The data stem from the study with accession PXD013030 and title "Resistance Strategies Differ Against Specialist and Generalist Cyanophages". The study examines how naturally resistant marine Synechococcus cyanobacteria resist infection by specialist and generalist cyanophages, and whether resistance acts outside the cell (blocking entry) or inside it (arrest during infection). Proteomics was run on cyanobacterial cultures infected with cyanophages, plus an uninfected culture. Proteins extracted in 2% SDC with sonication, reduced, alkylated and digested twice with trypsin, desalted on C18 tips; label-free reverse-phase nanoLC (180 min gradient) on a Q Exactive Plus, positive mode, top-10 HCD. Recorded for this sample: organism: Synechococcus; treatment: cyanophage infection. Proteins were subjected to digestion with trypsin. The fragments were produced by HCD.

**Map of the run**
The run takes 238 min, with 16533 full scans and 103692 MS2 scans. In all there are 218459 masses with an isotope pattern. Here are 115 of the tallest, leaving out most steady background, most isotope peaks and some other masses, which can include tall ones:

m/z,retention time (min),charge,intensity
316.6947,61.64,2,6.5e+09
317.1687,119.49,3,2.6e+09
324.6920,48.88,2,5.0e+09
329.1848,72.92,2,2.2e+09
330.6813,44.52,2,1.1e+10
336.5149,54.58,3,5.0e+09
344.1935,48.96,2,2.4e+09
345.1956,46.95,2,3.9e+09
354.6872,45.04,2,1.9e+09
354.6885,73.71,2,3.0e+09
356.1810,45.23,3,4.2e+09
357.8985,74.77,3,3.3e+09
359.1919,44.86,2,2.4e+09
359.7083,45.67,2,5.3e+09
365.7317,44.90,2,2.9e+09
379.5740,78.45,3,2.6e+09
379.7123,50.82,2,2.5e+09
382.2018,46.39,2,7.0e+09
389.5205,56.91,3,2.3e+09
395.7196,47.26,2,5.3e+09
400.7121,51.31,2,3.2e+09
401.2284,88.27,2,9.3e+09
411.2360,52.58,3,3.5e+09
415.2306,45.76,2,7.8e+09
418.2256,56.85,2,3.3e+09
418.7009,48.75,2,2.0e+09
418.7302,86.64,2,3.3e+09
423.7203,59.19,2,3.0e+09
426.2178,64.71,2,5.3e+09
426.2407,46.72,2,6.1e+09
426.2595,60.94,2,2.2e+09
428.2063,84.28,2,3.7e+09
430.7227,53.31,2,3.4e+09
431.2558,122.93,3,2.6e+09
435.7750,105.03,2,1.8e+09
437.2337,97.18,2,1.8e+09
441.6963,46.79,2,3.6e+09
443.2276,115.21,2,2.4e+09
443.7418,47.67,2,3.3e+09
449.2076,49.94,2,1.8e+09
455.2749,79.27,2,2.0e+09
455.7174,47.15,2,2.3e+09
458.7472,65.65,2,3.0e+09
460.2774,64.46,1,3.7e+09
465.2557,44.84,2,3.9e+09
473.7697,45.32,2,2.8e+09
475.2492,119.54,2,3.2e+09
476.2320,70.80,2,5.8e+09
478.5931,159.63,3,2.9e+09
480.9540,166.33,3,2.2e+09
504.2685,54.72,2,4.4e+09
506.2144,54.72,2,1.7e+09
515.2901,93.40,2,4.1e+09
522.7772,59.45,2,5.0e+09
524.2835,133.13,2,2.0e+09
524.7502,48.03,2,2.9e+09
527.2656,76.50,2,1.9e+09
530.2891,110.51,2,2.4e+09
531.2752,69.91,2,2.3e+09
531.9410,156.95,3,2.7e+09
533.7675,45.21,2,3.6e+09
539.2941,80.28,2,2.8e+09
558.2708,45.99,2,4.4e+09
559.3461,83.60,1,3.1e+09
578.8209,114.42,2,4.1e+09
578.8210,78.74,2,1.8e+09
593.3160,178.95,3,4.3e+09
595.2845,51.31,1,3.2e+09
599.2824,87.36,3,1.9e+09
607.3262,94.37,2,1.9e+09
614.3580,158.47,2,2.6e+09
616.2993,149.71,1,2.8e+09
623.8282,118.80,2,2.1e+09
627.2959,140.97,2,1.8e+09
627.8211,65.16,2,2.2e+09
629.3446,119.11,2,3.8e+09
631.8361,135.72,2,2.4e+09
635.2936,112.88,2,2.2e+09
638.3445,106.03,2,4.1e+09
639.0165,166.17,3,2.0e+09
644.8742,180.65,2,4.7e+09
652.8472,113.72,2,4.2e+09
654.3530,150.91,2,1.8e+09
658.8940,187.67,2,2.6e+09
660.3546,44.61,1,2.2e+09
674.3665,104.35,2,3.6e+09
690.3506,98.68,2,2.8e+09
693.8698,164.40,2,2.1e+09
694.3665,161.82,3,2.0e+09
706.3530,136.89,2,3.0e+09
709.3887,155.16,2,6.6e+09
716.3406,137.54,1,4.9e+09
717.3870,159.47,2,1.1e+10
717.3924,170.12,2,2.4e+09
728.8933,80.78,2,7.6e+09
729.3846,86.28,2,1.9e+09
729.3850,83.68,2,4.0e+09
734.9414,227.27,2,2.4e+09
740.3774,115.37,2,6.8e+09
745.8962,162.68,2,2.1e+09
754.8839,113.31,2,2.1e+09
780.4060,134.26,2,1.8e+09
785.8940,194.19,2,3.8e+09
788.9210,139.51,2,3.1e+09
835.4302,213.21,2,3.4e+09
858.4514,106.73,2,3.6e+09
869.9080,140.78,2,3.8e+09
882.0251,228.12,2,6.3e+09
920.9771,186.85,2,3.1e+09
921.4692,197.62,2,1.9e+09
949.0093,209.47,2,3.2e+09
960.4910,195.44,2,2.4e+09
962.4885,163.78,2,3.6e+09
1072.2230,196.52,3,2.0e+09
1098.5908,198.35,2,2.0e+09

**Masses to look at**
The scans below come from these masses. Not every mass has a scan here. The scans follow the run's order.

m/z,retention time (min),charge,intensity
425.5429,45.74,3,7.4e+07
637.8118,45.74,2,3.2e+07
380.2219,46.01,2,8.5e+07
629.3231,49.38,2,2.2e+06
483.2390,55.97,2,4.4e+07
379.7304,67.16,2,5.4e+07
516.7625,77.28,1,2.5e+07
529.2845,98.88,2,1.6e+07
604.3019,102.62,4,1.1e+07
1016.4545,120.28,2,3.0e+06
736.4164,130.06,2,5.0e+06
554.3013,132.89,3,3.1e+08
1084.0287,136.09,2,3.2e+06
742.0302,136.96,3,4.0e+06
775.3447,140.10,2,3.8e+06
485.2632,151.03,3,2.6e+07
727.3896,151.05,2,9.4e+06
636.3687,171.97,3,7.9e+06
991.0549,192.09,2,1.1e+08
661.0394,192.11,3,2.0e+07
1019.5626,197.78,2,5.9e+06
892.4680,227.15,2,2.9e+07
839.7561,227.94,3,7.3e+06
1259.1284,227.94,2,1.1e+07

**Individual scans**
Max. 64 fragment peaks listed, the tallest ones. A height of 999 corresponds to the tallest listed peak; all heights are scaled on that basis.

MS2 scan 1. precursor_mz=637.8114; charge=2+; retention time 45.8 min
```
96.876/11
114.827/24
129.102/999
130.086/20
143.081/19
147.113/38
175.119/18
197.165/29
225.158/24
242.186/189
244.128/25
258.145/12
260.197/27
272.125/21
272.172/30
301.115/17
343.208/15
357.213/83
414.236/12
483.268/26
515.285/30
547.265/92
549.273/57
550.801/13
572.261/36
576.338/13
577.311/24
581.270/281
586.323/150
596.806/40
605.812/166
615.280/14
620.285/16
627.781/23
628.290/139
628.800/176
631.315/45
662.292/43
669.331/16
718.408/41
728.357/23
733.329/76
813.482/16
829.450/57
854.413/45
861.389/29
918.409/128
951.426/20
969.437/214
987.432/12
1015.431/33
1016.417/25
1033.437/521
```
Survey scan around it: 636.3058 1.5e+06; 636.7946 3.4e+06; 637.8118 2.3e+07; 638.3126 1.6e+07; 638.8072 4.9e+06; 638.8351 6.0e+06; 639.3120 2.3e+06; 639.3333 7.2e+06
Fragment annotation:
175.12 → y1 +R
272.17 → y2 +P
343.21 → y3 +A
547.27 → y5 +GM[Oxidation]
662.29 → y6 +D
733.33 → y7 +A
861.39 → y8 +Q
918.41 → y9 +G
1033.44 → y10 +N[Deamidated]
581.27 → y11^2+ +K
242.19 → b2 +IK
357.21 → b3 +N[Deamidated]
414.24 → b4 +G
728.36 → b7 +QAD
483.27 → y5-CH4SO
669.33 → y7-CH4SO
854.41 → y9-CH4SO
969.44 → y10-CH4SO
1015.43 → y10-H2O
1016.42 → y10-NH3
549.27 → y11-CH4SO^2+
572.26 → y11-H2O^2+
225.16 → b2-NH3
605.81 → prec-CH4SO^2+
628.80 → prec-H2O^2+
244.13 → int(KN[Deamidated])
301.12 → int(N[Deamidated]GQ)
Possible sequences:
#1 IKN[Deamidated]GQADGM[Oxidation]APR (0.99)

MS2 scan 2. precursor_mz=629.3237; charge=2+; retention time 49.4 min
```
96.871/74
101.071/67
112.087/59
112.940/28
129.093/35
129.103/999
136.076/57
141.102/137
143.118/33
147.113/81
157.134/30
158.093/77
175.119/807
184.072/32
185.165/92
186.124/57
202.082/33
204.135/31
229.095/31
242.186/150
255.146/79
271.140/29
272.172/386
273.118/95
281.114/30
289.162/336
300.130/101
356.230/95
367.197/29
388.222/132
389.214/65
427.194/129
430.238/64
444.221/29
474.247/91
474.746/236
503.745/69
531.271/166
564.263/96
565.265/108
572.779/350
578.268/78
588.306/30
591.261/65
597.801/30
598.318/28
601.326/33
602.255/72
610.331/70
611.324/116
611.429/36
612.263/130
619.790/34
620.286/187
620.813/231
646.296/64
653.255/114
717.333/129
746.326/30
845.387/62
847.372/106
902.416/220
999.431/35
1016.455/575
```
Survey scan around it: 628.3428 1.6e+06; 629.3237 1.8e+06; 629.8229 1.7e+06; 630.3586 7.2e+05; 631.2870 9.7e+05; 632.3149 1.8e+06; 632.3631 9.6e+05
Compared with scan 1, this peptide measures about 16.98 Da lighter. Recurring here: scan 1's b2, y1 and y2. Moved by the same mass, divided by the ion's charge: scan 1's y10 to 1016.46, y11^2+ to 572.78.
Fragment annotation:
175.12 → y1 +R
272.17 → y2 +P
474.25 → y4 +MA
531.27 → y5 +G
646.30 → y6 +D
717.33 → y7 +A
845.39 → y8 +Q
902.42 → y9 +G
1016.46 → y10 +N
572.78 → y11^2+ +K
242.19 → b2 +IK
356.23 → b3 +N
158.09 → y1-NH3
255.15 → y2-NH3
999.43 → y10-NH3
564.26 → y11-NH3^2+
620.81 → prec-NH3^2+
300.13 → int(NGQ)
101.07 → Imm-Q
112.09 → Imm-R-NH3
Possible sequences:
#1 IKNGQADGMAPR (0.99)

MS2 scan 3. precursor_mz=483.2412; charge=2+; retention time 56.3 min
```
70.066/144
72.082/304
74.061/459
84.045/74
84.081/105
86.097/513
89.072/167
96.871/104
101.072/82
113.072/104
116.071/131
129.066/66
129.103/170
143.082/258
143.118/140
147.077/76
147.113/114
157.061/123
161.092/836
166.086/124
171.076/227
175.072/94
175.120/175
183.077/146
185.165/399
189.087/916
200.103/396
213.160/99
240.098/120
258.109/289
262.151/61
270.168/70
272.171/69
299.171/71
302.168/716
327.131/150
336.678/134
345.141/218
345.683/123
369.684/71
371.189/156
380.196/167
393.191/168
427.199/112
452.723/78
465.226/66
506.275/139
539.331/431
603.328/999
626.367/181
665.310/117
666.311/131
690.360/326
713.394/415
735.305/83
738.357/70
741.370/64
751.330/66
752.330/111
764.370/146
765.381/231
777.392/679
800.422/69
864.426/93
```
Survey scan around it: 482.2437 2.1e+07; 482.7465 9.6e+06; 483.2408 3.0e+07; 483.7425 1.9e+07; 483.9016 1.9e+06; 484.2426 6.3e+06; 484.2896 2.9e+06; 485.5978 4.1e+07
Fragment annotation:
175.12 → y1 +R
393.19 → y3 +AM[Oxidation]
506.28 → y4 +L
603.33 → y5 +P
302.17 → y5^2+
690.36 → y6 +S
345.68 → y6^2+
777.39 → y7 +S
864.43 → y8 +S
189.09 → b2 +TS
539.33 → y5-CH4SO
270.17 → y5-CH4SO^2+
336.68 → y6-H2O^2+
713.39 → y7-CH4SO
380.20 → y7-H2O^2+
800.42 → y8-CH4SO
171.08 → b2-H2O
258.11 → b3-H2O
345.14 → b4-H2O
74.06 → a1
161.09 → a2
147.08 → int(SS-CO)
157.06 → int(SS-H2O)
175.07 → int(SS)
70.07 → Imm-P
86.10 → Imm-L/I
Possible sequences:
#1 TSSSPLAM[Oxidation]R (0.99)

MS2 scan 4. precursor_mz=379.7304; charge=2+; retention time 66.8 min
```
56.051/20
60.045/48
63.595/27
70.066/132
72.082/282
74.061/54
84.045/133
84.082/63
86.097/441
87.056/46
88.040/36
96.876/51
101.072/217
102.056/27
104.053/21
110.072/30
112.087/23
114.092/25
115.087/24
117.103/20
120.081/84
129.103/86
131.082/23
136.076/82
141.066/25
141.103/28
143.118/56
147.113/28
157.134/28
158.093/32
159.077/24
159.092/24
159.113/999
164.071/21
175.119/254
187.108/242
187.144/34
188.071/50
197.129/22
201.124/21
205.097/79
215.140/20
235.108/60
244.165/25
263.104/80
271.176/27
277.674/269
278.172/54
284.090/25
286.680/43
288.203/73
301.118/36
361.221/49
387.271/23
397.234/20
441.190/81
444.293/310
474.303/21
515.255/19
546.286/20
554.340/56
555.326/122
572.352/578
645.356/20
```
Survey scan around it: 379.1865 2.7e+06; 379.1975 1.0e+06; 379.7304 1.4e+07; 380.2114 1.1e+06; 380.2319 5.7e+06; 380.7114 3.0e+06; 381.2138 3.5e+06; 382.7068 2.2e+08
Fragment annotation:
175.12 → y1 +R
288.20 → y2 +L
387.27 → y3 +V
444.29 → y4 +G
572.35 → y5 +Q
286.68 → y5^2+
187.11 → b2 +SV
158.09 → y1-NH3
271.18 → y2-NH3
555.33 → y5-NH3
60.05 → a1
159.11 → a2
72.08 → Imm-V
84.05 → Imm-Q-NH3
86.10 → Imm-L/I
101.07 → Imm-Q
112.09 → Imm-R-NH3
Possible sequences:
#1 SVQGVLR (0.99)

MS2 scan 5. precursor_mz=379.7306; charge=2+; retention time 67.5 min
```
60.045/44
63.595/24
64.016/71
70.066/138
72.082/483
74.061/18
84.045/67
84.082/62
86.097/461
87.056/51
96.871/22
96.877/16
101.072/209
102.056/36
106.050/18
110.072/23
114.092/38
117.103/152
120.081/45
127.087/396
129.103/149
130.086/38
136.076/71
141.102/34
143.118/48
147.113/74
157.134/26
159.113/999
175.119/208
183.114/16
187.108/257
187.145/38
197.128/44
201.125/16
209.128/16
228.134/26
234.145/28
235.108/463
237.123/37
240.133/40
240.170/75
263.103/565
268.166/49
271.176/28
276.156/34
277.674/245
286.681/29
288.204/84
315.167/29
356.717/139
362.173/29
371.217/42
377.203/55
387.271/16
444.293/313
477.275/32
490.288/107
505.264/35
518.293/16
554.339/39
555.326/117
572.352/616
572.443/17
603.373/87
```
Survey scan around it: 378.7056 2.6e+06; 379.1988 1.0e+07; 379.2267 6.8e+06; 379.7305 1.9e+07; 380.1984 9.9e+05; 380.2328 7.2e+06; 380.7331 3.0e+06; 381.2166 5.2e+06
Same precursor as scan 4. Shared peaks include scan 4's b2, y1, y2, y3, y4, y5 and y5^2+.
Fragment annotation:
175.12 → y1 +R
288.20 → y2 +L
387.27 → y3 +V
444.29 → y4 +G
572.35 → y5 +Q
286.68 → y5^2+
187.11 → b2 +SV
315.17 → b3 +Q
271.18 → y2-NH3
555.33 → y5-NH3
60.05 → a1
159.11 → a2
371.22 → prec-NH3^2+
228.13 → int(VQ)
72.08 → Imm-V
84.05 → Imm-Q-NH3
86.10 → Imm-L/I
101.07 → Imm-Q
Possible sequences:
#1 SVQGVLR (0.95)

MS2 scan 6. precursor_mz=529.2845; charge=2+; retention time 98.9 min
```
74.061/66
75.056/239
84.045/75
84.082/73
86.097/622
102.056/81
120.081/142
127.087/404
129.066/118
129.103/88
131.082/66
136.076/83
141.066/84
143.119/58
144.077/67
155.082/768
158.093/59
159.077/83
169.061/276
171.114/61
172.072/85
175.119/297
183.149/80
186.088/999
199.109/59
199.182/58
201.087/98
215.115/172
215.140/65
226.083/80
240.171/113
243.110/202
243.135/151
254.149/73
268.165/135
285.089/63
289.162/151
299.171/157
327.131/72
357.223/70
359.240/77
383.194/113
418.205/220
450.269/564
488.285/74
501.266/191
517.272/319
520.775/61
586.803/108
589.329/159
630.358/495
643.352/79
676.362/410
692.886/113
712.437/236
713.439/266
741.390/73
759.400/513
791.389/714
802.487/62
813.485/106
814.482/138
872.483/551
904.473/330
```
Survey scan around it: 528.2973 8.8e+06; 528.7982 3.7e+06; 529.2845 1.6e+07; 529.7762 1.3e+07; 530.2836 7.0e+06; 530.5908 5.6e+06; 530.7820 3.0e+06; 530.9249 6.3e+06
Fragment annotation:
175.12 → y1 +R
289.16 → y2 +N
418.21 → y3 +E
517.27 → y4 +V
630.36 → y5 +L
759.40 → y6 +E
872.48 → y7 +L
186.09 → b2 +GQ
299.17 → b3 +L
741.39 → y6-H2O
169.06 → b2-NH3
158.09 → a2
520.78 → prec-NH3^2+
84.05 → Imm-E-H2O
86.10 → Imm-L/I
102.06 → Imm-E
Possible sequences:
#1 GQLELVENR (0.99)

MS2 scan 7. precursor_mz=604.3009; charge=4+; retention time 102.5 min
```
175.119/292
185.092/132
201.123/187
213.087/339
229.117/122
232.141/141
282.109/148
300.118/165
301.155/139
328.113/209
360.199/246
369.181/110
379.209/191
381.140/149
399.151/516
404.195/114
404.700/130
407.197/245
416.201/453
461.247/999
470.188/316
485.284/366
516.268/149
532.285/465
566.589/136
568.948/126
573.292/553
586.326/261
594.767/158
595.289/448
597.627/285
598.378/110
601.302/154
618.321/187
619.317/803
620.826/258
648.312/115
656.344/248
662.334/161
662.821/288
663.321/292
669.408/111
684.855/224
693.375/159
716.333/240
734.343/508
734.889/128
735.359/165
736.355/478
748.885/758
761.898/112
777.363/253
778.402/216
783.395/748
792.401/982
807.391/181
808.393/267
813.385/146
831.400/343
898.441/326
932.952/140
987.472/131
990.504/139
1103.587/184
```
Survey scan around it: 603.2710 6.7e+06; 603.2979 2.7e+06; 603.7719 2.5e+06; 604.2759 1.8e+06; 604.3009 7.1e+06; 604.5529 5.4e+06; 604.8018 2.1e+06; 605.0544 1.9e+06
Fragment annotation:
175.12 → y1 +R
360.20 → y3 +NA
461.25 → y4 +T
532.29 → y5 +A
619.32 → y6 +S
734.34 → y7 +D
831.40 → y8 +P
416.20 → y8^2+
648.31 → b5
990.50 → b8 +TLQ
1103.59 → b9 +L
620.83 → b10^2+ +H
656.34 → b11^2+ +A
684.86 → b12^2+ +G
748.89 → b13^2+ +Q
792.40 → b14^2+ +S
898.44 → b16^2+ +PD
601.30 → y6-H2O
301.16 → y6-H2O^2+
716.33 → y7-H2O
813.39 → y8-H2O
407.20 → y8-H2O^2+
783.40 → b14-H2O^2+
932.95 → b17-H2O^2+
185.09 → int(SP)
213.09 → int(PD)
282.11 → int(SPD-H2O)
300.12 → int(SPD)
379.21 → int(QLH)
Possible sequences:
#1 SQRFETLQLHAGQSPDSATNAR (0.99)

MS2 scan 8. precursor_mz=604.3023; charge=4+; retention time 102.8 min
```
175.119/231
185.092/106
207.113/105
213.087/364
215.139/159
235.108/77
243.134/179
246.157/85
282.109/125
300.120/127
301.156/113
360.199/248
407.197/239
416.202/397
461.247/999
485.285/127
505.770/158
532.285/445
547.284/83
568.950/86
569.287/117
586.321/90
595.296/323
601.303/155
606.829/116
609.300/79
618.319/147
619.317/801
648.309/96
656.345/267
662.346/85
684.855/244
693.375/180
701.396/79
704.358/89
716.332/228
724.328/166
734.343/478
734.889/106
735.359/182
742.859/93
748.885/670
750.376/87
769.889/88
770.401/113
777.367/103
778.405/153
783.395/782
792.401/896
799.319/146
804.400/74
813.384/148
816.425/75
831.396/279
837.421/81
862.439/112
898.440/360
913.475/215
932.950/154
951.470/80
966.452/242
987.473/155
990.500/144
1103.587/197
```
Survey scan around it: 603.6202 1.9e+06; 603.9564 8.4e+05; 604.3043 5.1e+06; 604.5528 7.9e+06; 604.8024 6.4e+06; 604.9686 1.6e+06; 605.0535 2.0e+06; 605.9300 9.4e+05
Same precursor as scan 7 and at about the same time. Recurring here: that scan's y1, y3, y4, y5, y6, y7, y8 and y8^2+.
Fragment annotation:
175.12 → y1 +R
246.16 → y2 +A
360.20 → y3 +N
461.25 → y4 +T
532.29 → y5 +A
619.32 → y6 +S
734.34 → y7 +D
831.40 → y8 +P
416.20 → y8^2+
648.31 → b5
862.44 → b7 +TL
990.50 → b8 +Q
1103.59 → b9 +L
656.35 → b11^2+ +HA
684.86 → b12^2+ +G
748.89 → b13^2+ +Q
792.40 → b14^2+ +S
898.44 → b16^2+ +PD
601.30 → y6-H2O
301.16 → y6-H2O^2+
716.33 → y7-H2O
813.38 → y8-H2O
407.20 → y8-H2O^2+
783.40 → b14-H2O^2+
932.95 → b17-H2O^2+
185.09 → int(SP)
213.09 → int(PD)
215.14 → int(TL)
282.11 → int(SPD-H2O)
300.12 → int(SPD)
Possible sequences:
#1 SQRFETLQLHAGQSPDSATNAR (0.99)

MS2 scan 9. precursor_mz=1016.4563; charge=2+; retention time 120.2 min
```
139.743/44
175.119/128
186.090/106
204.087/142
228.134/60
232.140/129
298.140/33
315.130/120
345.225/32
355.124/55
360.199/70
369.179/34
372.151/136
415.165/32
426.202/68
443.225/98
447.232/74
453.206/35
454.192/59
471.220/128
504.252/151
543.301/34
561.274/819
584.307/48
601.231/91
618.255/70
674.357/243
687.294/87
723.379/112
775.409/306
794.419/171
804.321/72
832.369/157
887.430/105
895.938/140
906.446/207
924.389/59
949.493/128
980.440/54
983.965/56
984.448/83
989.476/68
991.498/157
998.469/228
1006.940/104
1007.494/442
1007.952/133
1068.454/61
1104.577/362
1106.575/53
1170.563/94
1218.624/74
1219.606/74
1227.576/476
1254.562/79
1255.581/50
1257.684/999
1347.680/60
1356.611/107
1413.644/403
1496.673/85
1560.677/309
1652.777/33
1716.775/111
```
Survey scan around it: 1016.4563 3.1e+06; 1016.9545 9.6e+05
Fragment annotation:
175.12 → y1 +R
232.14 → y2 +G
360.20 → y3 +Q
447.23 → y4 +S
504.25 → y5 +G
561.27 → y6 +G
674.36 → y7 +I
775.41 → y8 +T
906.45 → y9 +M
1007.49 → y10 +T
1170.56 → y11 +Y
1227.58 → y12 +G
1356.61 → y13 +E
1413.64 → y14 +G
1560.68 → y15 +M[Oxidation]
1716.78 → y17 +GV
186.09 → b2 +NA
315.13 → b3 +E
372.15 → b4 +G
471.22 → b5 +V
618.26 → b6 +M[Oxidation]
804.32 → b8 +GE
989.48 → y10-H2O
1496.67 → y15-CH4SO
1652.78 → y17-CH4SO
355.12 → b4-NH3
453.21 → b5-H2O
454.19 → b5-NH3
601.23 → b6-NH3
443.23 → a5
1006.94 → prec-H2O^2+
228.13 → int(IGG)
Possible sequences:
#1 NAEGVM[Oxidation]GEGYTMTIGGSQGR as its M+1 isotope (0.99)

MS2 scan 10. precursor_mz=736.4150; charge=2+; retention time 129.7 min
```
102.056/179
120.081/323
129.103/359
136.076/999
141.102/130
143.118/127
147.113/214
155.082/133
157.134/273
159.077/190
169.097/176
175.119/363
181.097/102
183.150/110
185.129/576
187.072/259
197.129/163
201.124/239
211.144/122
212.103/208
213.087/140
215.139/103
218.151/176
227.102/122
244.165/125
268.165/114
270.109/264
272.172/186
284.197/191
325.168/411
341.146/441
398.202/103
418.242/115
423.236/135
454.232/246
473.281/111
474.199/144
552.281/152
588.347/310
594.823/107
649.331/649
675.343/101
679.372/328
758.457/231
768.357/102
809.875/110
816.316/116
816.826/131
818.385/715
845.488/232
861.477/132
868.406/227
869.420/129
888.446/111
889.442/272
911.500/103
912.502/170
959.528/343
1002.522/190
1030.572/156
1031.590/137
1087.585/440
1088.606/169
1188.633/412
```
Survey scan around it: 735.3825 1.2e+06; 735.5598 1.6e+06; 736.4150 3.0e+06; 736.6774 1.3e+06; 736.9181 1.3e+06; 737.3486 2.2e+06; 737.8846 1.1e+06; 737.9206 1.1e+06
Fragment annotation:
175.12 → y1 +R
418.24 → y4 +ATA
588.35 → y6 +GL
758.46 → y8 +GL
845.49 → y9 +S
959.53 → y10 +N
1030.57 → y11 +A
1087.59 → y12 +G
1188.63 → y13 +T
594.82 → y13^2+
185.13 → b2 +AL
284.20 → b3 +V
157.13 → a2
Possible sequences:
#1 ALVTGANSGLGLATAR (0.99)

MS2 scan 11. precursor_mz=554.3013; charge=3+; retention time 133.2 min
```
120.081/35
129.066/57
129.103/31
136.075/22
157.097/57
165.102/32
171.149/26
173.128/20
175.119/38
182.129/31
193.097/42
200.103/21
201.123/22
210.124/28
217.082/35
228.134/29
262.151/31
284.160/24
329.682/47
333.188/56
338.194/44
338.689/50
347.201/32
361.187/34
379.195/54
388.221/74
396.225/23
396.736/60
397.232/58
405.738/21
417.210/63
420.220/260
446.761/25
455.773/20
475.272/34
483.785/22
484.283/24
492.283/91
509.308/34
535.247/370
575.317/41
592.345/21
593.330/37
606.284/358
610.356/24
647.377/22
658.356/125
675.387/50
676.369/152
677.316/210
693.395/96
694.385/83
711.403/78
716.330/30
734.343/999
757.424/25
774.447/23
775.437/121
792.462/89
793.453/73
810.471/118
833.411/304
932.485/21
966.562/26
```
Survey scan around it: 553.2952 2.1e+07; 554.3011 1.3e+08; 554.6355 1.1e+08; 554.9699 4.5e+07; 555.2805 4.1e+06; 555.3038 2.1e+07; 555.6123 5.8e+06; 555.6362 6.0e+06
Fragment annotation: no assignments
Possible sequences: none found

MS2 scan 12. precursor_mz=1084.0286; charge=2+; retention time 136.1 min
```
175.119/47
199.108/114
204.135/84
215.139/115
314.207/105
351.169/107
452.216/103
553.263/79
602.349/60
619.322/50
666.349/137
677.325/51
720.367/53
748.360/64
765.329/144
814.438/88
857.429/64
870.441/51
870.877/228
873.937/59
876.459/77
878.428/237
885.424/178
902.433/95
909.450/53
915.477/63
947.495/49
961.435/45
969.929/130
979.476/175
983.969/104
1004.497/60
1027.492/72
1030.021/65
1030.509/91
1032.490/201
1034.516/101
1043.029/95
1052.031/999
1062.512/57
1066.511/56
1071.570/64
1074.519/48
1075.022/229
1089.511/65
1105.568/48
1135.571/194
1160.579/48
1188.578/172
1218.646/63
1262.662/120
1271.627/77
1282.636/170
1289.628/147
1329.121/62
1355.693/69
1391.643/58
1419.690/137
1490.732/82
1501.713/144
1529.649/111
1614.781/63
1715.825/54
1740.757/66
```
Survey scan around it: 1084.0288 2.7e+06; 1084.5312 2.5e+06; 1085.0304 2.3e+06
Fragment annotation:
204.14 → y2 +GK
351.17 → y3 +M[Oxidation]
452.22 → y4 +T
553.26 → y5 +T
666.35 → y6 +L
878.43 → y8 +PD
979.48 → y9 +T
1135.57 → y11 +GV
1282.64 → y12 +F
1419.69 → y13 +H
1490.73 → y14 +A
873.94 → y17^2+ +GAQ
902.43 → y18^2+ +G
983.97 → y19^2+ +Y
1027.49 → y20^2+ +S
677.33 → b7
748.36 → b8 +A
885.42 → b9 +H
1032.49 → b10 +F
1089.51 → b11 +G
1188.58 → b12 +V
1289.63 → b13 +T
1501.71 → b15 +PD
1614.78 → b16 +L
1715.83 → b17 +T
602.35 → y6-CH4SO
915.48 → y9-CH4SO
1071.57 → y11-CH4SO
1355.69 → y13-CH4SO
870.44 → y18-CH4SO^2+
1271.63 → b13-H2O
720.37 → a8
857.43 → a9
1004.50 → a10
1160.58 → a12
1052.03 → prec-CH4SO^2+
1075.02 → prec-H2O^2+
199.11 → int(TP)
215.14 → int(LT)
Possible sequences:
#1 ISYGGAQAHFGVTPDLTTM[Oxidation]GK (0.99)

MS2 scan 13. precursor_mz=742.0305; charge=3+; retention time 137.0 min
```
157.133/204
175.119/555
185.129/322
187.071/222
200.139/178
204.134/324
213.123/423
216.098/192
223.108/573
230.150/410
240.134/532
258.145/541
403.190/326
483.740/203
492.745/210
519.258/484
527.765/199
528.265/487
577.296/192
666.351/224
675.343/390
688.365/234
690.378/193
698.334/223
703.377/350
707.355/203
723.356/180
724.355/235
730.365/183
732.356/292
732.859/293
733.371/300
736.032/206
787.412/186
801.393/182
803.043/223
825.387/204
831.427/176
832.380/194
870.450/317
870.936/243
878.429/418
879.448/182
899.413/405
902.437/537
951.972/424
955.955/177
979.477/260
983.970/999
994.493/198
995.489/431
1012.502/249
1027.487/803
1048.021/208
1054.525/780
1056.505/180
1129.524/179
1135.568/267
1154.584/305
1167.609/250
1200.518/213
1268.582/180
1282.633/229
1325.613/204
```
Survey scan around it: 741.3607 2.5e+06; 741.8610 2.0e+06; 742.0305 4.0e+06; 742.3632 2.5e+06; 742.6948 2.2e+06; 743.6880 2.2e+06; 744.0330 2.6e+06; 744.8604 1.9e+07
Fragment annotation:
204.13 → y2 +GK
666.35 → y6
878.43 → y8 +PD
979.48 → y9 +T
1135.57 → y11 +GV
1282.63 → y12 +F
902.44 → y18^2+
983.97 → y19^2+ +Y
1027.49 → y20^2+ +S
258.15 → b2 +[Carbamidomethyl]-IS
951.97 → y19-CH4SO^2+
995.49 → y20-CH4SO^2+
240.13 → b2-H2O
230.15 → a2
736.03 → prec-H2O^3+
528.27 → int(PDLTT)
Possible sequences:
#1 [Carbamidomethyl]-ISYGGAQAHFGVTPDLTTM[Oxidation]GK (0.40)

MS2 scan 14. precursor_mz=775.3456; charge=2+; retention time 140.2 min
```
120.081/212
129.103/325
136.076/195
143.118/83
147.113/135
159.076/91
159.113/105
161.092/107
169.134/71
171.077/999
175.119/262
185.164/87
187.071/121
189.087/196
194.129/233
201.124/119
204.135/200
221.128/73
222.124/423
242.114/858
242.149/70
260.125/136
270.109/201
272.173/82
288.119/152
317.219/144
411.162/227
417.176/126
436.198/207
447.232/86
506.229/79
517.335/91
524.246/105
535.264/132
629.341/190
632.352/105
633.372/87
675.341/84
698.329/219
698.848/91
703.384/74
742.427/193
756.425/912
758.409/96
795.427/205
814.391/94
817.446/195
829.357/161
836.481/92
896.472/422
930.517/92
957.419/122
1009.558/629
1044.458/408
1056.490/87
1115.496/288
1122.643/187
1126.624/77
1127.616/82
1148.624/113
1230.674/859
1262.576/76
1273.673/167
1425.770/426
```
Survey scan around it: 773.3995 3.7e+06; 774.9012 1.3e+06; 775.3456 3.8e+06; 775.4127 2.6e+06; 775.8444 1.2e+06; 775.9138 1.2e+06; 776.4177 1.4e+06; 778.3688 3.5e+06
Fragment annotation:
175.12 → y1 +R
436.20 → y3 +TC[Carbamidomethyl]
535.26 → y4 +V
698.33 → y5 +Y
957.42 → y7 +QM
1044.46 → y8 +S
1115.50 → y9 +A
1262.58 → y10 +F
187.07 → b2 +DA
288.12 → b3 +T
506.23 → b5 +FA
270.11 → b3-H2O
417.18 → b4-H2O
159.08 → a2
260.13 → a3
120.08 → Imm-F
136.08 → Imm-Y
Possible sequences:
#1 DATFASQMYVTC[Carbamidomethyl]R (0.99)

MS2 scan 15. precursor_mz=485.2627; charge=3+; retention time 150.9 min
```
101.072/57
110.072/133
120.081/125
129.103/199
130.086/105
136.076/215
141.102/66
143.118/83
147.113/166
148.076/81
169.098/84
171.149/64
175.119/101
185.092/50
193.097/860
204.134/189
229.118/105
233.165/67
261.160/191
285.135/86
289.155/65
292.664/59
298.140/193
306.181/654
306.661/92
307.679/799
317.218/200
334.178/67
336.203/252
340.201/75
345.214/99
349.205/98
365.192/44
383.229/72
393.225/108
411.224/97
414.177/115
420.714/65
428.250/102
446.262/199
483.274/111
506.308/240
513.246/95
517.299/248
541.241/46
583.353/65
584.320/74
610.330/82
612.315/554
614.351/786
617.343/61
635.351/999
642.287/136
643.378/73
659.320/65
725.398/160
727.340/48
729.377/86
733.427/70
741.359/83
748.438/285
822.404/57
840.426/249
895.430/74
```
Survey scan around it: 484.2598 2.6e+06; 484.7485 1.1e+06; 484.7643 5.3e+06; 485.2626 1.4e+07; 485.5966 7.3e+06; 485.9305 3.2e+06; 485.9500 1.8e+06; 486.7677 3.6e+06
Fragment annotation:
147.11 → y1 +K
204.13 → y2 +G
317.22 → y3 +I
446.26 → y4 +E
517.30 → y5 +A
614.35 → y6 +P
307.68 → y6^2+
729.38 → y7 +D
365.19 → y7^2+
336.20 → b3 +VVH
483.27 → b4 +F
612.32 → b5 +E
306.66 → b5^2+
725.40 → b6 +I
840.43 → b7 +D
420.71 → b7^2+
129.10 → y1-H2O
130.09 → y1-NH3
428.25 → y4-H2O
171.15 → a2
584.32 → a5
141.10 → int(PA-CO)
169.10 → int(PA)
229.12 → int(ID)
285.14 → int(HF)
298.14 → int(PAE)
411.22 → int(PAEI)
414.18 → int(HFE)
513.25 → int(VHFE)
110.07 → Imm-H
120.08 → Imm-F
Possible sequences:
#1 VVHFEIDPAEIGK (0.99)

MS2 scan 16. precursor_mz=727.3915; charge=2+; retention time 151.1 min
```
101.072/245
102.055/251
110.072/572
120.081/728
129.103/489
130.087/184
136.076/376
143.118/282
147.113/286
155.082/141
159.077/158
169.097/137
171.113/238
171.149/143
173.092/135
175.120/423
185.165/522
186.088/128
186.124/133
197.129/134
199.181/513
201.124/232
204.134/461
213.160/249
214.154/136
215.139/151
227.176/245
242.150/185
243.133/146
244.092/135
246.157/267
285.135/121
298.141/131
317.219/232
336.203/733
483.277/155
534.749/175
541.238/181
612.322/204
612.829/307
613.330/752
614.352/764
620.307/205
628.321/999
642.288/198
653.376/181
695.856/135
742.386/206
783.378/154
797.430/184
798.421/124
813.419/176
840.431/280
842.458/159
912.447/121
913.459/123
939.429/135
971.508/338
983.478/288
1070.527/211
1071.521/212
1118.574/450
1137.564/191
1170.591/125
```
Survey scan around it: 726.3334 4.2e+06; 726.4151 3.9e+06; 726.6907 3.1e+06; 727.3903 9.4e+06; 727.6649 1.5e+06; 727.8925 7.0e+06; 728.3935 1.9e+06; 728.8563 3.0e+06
The same neutral mass as scan 15, at another charge and at about the same time. Recurring here: scan 15's b3, b4, b5, b7, y1, y2, y3 and y6.
Fragment annotation:
147.11 → y1 +K
204.13 → y2 +G
317.22 → y3 +I
614.35 → y6 +PAE
842.46 → y8 +ID
971.51 → y9 +E
1118.57 → y10 +F
628.32 → y11^2+ +H
336.20 → b3 +VVH
483.28 → b4 +F
612.32 → b5 +E
840.43 → b7 +ID
1137.56 → b10 +PAE
129.10 → y1-H2O
130.09 → y1-NH3
186.12 → y2-H2O
171.15 → a2
298.14 → int(PAE)
102.06 → Imm-E
110.07 → Imm-H
120.08 → Imm-F
Possible sequences:
#1 VVHFEIDPAEIGK (0.99)

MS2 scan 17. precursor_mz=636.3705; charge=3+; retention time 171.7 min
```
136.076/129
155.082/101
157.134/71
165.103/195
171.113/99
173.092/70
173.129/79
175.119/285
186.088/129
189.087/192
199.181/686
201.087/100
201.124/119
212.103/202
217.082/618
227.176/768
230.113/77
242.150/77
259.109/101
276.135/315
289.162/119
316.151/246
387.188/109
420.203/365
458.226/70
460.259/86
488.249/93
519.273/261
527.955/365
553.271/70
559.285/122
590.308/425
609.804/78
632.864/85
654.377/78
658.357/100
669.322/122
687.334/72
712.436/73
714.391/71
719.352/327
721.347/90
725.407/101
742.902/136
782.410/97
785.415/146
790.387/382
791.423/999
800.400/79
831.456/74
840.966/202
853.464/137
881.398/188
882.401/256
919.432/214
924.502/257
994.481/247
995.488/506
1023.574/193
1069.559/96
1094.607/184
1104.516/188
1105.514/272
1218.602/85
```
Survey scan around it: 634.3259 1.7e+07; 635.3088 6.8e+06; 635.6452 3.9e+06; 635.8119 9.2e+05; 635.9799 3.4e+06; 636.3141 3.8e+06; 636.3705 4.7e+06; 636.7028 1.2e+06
Fragment annotation:
175.12 → y1 +R
725.41 → y6
853.46 → y7 +Q
924.50 → y8 +A
1023.57 → y9 +V
1094.61 → y10 +A
632.86 → y12^2+ +GL
714.39 → y13^2+ +Y
742.90 → y14^2+ +G
791.42 → y15^2+ +P
527.96 → y15^3+
840.97 → y16^2+ +V
227.18 → b2 +II
199.18 → a2
242.15 → int(GLA)
488.25 → int(PGYGL)
559.29 → int(PGYGLA)
136.08 → Imm-Y
Possible sequences:
#1 IIVPGYGLAVAQAQHTLR (0.99)

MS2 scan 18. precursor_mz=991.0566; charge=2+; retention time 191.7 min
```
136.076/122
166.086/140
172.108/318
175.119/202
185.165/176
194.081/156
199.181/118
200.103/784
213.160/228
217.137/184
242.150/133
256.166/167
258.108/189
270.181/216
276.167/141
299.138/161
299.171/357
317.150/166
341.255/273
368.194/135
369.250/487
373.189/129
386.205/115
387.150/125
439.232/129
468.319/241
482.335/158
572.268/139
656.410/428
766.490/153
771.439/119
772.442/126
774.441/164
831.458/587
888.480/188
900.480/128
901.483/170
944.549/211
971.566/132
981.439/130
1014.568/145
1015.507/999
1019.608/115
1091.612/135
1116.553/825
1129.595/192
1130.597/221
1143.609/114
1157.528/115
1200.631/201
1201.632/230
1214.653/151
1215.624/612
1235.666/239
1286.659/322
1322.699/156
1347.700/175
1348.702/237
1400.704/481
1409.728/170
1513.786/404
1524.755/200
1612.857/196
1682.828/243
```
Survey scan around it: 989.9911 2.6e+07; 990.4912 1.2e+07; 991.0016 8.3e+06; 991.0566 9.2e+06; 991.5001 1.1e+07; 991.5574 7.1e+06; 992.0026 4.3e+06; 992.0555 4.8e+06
Fragment annotation:
175.12 → y1 +R
1015.51 → y9
1116.55 → y10 +T
1215.62 → y11 +V
1286.66 → y12 +A
1400.70 → y13 +N
1513.79 → y14 +L
1612.86 → y15 +V
213.16 → b2 +LV
270.18 → b3 +G
369.25 → b4 +V
468.32 → b5 +V
766.49 → b8 +LNA
185.17 → a2
341.26 → a4
256.17 → int(VGV)
299.17 → int(LNA)
386.21 → int(NAVT)
Possible sequences:
#1 LVGVVLNAVTPGEVESLER (0.99)

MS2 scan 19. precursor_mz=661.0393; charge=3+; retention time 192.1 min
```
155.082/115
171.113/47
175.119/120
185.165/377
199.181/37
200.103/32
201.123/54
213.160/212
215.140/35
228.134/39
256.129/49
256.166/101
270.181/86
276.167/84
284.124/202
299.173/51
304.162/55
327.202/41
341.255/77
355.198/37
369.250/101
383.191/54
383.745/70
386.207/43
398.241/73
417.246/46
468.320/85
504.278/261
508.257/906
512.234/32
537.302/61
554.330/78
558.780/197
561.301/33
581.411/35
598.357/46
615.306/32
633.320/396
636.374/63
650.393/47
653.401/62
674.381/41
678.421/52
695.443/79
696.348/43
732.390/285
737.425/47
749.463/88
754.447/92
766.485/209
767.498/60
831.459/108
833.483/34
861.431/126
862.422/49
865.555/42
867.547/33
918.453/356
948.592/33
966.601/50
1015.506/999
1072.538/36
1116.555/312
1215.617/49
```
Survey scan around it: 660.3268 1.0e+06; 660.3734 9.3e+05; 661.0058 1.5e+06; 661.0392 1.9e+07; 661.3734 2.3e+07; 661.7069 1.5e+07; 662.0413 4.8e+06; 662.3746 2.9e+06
Same neutral mass as scan 18, in a different charge state and at about the same time. Recurring here: scan 18's b3, b4, b5, b8, y1, y9, y10 and y11.
Fragment annotation:
175.12 → y1 +R
304.16 → y2 +E
417.25 → y3 +L
504.28 → y4 +S
633.32 → y5 +E
732.39 → y6 +V
861.43 → y7 +E
918.45 → y8 +G
1015.51 → y9 +P
508.26 → y9^2+
1116.56 → y10 +T
558.78 → y10^2+
1215.62 → y11 +V
213.16 → b2 +LV
270.18 → b3 +G
369.25 → b4 +V
468.32 → b5 +V
695.44 → b7 +LN
766.49 → b8 +A
865.56 → b9 +V
966.60 → b10 +T
615.31 → y5-H2O
678.42 → b7-NH3
749.46 → b8-NH3
948.59 → b10-H2O
185.17 → a2
341.26 → a4
155.08 → int(PG)
171.11 → int(AV)
201.12 → int(VT)
228.13 → int(LN)
256.13 → int(TPG)
256.17 → int(VGV)
284.12 → int(PGE)
299.17 → int(LNA)
327.20 → int(VLN)
355.20 → int(VTPG)
383.19 → int(PGEV)
386.21 → int(NAVT)
398.24 → int(VLNA)
512.23 → int(PGEVE)
Possible sequences:
#1 LVGVVLNAVTPGEVESLER (0.99)

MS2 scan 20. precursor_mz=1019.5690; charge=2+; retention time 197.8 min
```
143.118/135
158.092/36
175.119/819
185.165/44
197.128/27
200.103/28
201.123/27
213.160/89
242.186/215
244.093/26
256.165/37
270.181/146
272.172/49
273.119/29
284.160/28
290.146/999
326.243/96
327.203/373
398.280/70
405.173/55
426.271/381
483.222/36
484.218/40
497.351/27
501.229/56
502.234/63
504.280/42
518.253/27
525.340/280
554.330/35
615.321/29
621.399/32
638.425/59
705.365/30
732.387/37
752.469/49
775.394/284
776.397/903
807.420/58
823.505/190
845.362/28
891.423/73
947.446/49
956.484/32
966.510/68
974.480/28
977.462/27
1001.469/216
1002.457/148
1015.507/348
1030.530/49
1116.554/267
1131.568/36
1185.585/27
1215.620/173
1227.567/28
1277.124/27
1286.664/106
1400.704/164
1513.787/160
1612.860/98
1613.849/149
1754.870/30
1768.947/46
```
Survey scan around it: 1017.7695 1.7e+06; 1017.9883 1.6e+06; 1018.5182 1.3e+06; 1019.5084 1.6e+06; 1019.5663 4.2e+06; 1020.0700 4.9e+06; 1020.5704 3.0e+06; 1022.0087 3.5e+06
Relative to scan 18, the neutral mass is about 57.02 Da heavier. Shared peaks include that scan's y1, y9, y10, y11, y12, y13, y14 and y15. Shifted by that mass: that scan's b2 to 270.18, b3 to 327.20, b4 to 426.27, b5 to 525.34, b8 to 823.51.
Fragment annotation:
175.12 → y1 +R
504.28 → y4 +SLE
732.39 → y6 +VE
1015.51 → y9 +PGE
1116.55 → y10 +T
1215.62 → y11 +V
1286.66 → y12 +A
1400.70 → y13 +N
1513.79 → y14 +L
1612.86 → y15 +V
1768.95 → y17 +GV
270.18 → b2 +[Carbamidomethyl]-LV
327.20 → b3 +G
426.27 → b4 +V
525.34 → b5 +V
638.43 → b6 +L
752.47 → b7 +N
823.51 → b8 +A
158.09 → y1-NH3
143.12 → a1
242.19 → a2
185.17 → int(VL-CO)
201.12 → int(VT)
213.16 → int(VL)
256.17 → int(VGV)
Possible sequences:
#1 [Carbamidomethyl]-LVGVVLNAVTPGEVESLER (0.75)

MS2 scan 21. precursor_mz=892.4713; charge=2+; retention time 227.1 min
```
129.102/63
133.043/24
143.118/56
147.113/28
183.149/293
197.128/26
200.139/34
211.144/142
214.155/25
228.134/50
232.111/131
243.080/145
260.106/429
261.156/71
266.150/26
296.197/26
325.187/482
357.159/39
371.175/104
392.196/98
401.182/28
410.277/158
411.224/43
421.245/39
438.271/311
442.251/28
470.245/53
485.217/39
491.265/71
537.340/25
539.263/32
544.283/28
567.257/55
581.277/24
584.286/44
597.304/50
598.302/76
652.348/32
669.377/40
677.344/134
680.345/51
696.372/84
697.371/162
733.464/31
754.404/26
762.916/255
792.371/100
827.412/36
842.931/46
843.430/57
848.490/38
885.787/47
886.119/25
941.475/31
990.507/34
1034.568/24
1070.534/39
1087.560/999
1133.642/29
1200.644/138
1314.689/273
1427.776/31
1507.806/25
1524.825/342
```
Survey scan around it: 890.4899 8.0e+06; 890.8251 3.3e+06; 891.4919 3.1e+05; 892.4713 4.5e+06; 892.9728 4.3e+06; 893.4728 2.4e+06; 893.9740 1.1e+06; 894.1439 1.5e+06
Fragment annotation:
147.11 → y1 +K
261.16 → y2 +N
392.20 → y3 +M
491.27 → y4 +V
677.34 → y5 +W
792.37 → y6 +D
990.51 → y8 +VV
1087.56 → y9 +P
544.28 → y9^2+
1200.64 → y10 +L
1314.69 → y11 +N
1427.78 → y12 +I
1524.83 → y13 +P
762.92 → y13^2+
842.93 → y14^2+ +C[Carbamidomethyl]
260.11 → b2 +VC[Carbamidomethyl]
357.16 → b3 +P
470.25 → b4 +I
584.29 → b5 +N
697.37 → b6 +L
129.10 → y1-H2O
1070.53 → y9-NH3
1507.81 → y13-NH3
754.40 → y13-NH3^2+
567.26 → b5-NH3
680.35 → b6-NH3
232.11 → a2
442.25 → a4
669.38 → a6
183.15 → int(PI-CO)
197.13 → int(PV)
200.14 → int(IN-CO)
211.14 → int(PI)
228.13 → int(IN)
296.20 → int(PVV)
325.19 → int(PIN)
371.18 → int(C[Carbamidomethyl]PI)
401.18 → int(VDW)
411.22 → int(PVVD)
438.27 → int(PINL)
485.22 → int(C[Carbamidomethyl]PIN)
597.30 → int(PVVDW)
696.37 → int(PVVDWV)
133.04 → Imm-C(cam)
843.43 → y14^2+ 13C
Possible sequences:
#1 VC[Carbamidomethyl]PINLPVVDWVMNK (0.99)

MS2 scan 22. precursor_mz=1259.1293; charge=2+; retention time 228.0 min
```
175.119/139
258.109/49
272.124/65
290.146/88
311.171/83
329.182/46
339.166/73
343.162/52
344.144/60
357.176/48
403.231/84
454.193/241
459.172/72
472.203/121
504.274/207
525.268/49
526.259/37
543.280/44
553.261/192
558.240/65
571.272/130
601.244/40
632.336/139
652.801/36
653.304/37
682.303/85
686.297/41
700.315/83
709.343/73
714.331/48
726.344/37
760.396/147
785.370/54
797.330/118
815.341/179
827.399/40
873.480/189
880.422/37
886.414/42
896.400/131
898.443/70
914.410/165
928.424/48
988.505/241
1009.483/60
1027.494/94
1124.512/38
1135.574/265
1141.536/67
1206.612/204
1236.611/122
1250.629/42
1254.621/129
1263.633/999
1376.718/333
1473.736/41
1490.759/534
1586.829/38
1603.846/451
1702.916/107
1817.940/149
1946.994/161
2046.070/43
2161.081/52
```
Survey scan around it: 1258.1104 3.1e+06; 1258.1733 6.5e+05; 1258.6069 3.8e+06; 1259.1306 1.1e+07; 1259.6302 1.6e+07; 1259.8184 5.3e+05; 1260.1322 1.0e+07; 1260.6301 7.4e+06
Fragment annotation:
175.12 → y1 +R
290.15 → y2 +D
403.23 → y3 +L
504.27 → y4 +T
632.34 → y5 +Q
760.40 → y6 +Q
873.48 → y7 +L
988.51 → y8 +D
1135.57 → y9 +F
1206.61 → y10 +A
1263.63 → y11 +G
1376.72 → y12 +L
1490.76 → y13 +N
1603.85 → y14 +L
1702.92 → y15 +V
1817.94 → y16 +D
1946.99 → y17 +E
2161.08 → y19 +DV
258.11 → b3 +EAG
357.18 → b4 +V
472.20 → b5 +D
571.27 → b6 +V
700.32 → b7 +E
815.34 → b8 +D
914.41 → b9 +V
1027.49 → b10 +L
1141.54 → b11 +N
1254.62 → b12 +L
1473.74 → y13-NH3
1586.83 → y14-NH3
339.17 → b4-H2O
454.19 → b5-H2O
553.26 → b6-H2O
682.30 → b7-H2O
797.33 → b8-H2O
896.40 → b9-H2O
1009.48 → b10-H2O
1124.51 → b11-NH3
1236.61 → b12-H2O
329.18 → a4
543.28 → a6
886.41 → a9
272.12 → int(GVD)
343.16 → int(AGVD)
344.14 → int(DVE)
459.17 → int(DVED)
Possible sequences:
#1 EAGVDVEDVLNLGAFDLQQTLDR (0.99)

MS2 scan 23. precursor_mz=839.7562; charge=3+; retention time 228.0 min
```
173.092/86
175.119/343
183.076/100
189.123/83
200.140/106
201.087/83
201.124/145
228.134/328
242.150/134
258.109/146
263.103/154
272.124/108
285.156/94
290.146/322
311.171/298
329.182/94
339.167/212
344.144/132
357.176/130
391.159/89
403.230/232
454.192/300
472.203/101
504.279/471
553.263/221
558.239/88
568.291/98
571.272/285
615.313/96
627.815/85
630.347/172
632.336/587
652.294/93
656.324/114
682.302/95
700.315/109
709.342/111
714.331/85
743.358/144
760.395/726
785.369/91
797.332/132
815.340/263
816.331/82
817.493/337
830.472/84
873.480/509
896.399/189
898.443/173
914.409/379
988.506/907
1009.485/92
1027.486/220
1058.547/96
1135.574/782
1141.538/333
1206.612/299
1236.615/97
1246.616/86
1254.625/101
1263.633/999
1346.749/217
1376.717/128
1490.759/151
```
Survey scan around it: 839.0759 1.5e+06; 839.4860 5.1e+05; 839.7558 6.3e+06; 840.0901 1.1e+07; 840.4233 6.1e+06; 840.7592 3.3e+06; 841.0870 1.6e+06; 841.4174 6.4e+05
The same neutral mass as scan 22, in a different charge state and at about the same time. Shared peaks include scan 22's y6, y7, y8, y9, y10, y11, y12 and y13.
Fragment annotation:
175.12 → y1 +R
290.15 → y2 +D
403.23 → y3 +L
504.28 → y4 +T
632.34 → y5 +Q
760.40 → y6 +Q
873.48 → y7 +L
988.51 → y8 +D
1135.57 → y9 +F
568.29 → y9^2+
1206.61 → y10 +A
1263.63 → y11 +G
1376.72 → y12 +L
1490.76 → y13 +N
201.09 → b2 +EA
258.11 → b3 +G
357.18 → b4 +V
472.20 → b5 +D
571.27 → b6 +V
700.32 → b7 +E
815.34 → b8 +D
914.41 → b9 +V
1027.49 → b10 +L
1141.54 → b11 +N
1254.63 → b12 +L
615.31 → y5-NH3
1246.62 → y11-NH3
183.08 → b2-H2O
339.17 → b4-H2O
454.19 → b5-H2O
553.26 → b6-H2O
682.30 → b7-H2O
797.33 → b8-H2O
896.40 → b9-H2O
1009.49 → b10-H2O
1236.62 → b12-H2O
173.09 → a2
329.18 → a4
200.14 → int(LN-CO)
228.13 → int(LN)
242.15 → int(LQ)
263.10 → int(FD)
272.12 → int(GVD)
285.16 → int(NLG)
344.14 → int(DVE)
391.16 → int(GAFD)
Possible sequences:
#1 EAGVDVEDVLNLGAFDLQQTLDR (0.99)

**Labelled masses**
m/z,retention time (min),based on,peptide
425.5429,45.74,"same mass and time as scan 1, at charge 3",IKN[Deamidated]GQADGM[Oxidation]APR
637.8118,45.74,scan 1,IKN[Deamidated]GQADGM[Oxidation]APR
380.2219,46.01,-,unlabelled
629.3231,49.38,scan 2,IKNGQADGMAPR
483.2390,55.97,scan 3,TSSSPLAM[Oxidation]R
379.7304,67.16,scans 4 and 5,SVQGVLR
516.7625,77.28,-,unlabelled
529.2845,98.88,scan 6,GQLELVENR
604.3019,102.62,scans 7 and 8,SQRFETLQLHAGQSPDSATNAR
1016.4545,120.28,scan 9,NAEGVM[Oxidation]GEGYTMTIGGSQGR as its M+1 isotope
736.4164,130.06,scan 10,ALVTGANSGLGLATAR
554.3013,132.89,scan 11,unlabelled
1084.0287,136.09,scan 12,ISYGGAQAHFGVTPDLTTM[Oxidation]GK
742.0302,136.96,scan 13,[Carbamidomethyl]-ISYGGAQAHFGVTPDLTTM[Oxidation]GK (only a guess)
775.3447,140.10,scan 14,DATFASQMYVTC[Carbamidomethyl]R
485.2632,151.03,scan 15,VVHFEIDPAEIGK
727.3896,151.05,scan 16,VVHFEIDPAEIGK
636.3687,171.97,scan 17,IIVPGYGLAVAQAQHTLR
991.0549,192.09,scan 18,LVGVVLNAVTPGEVESLER
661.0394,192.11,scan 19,LVGVVLNAVTPGEVESLER
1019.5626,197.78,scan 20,[Carbamidomethyl]-LVGVVLNAVTPGEVESLER (uncertain)
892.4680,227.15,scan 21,VC[Carbamidomethyl]PINLPVVDWVMNK
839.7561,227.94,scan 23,EAGVDVEDVLNLGAFDLQQTLDR
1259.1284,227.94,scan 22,EAGVDVEDVLNLGAFDLQQTLDR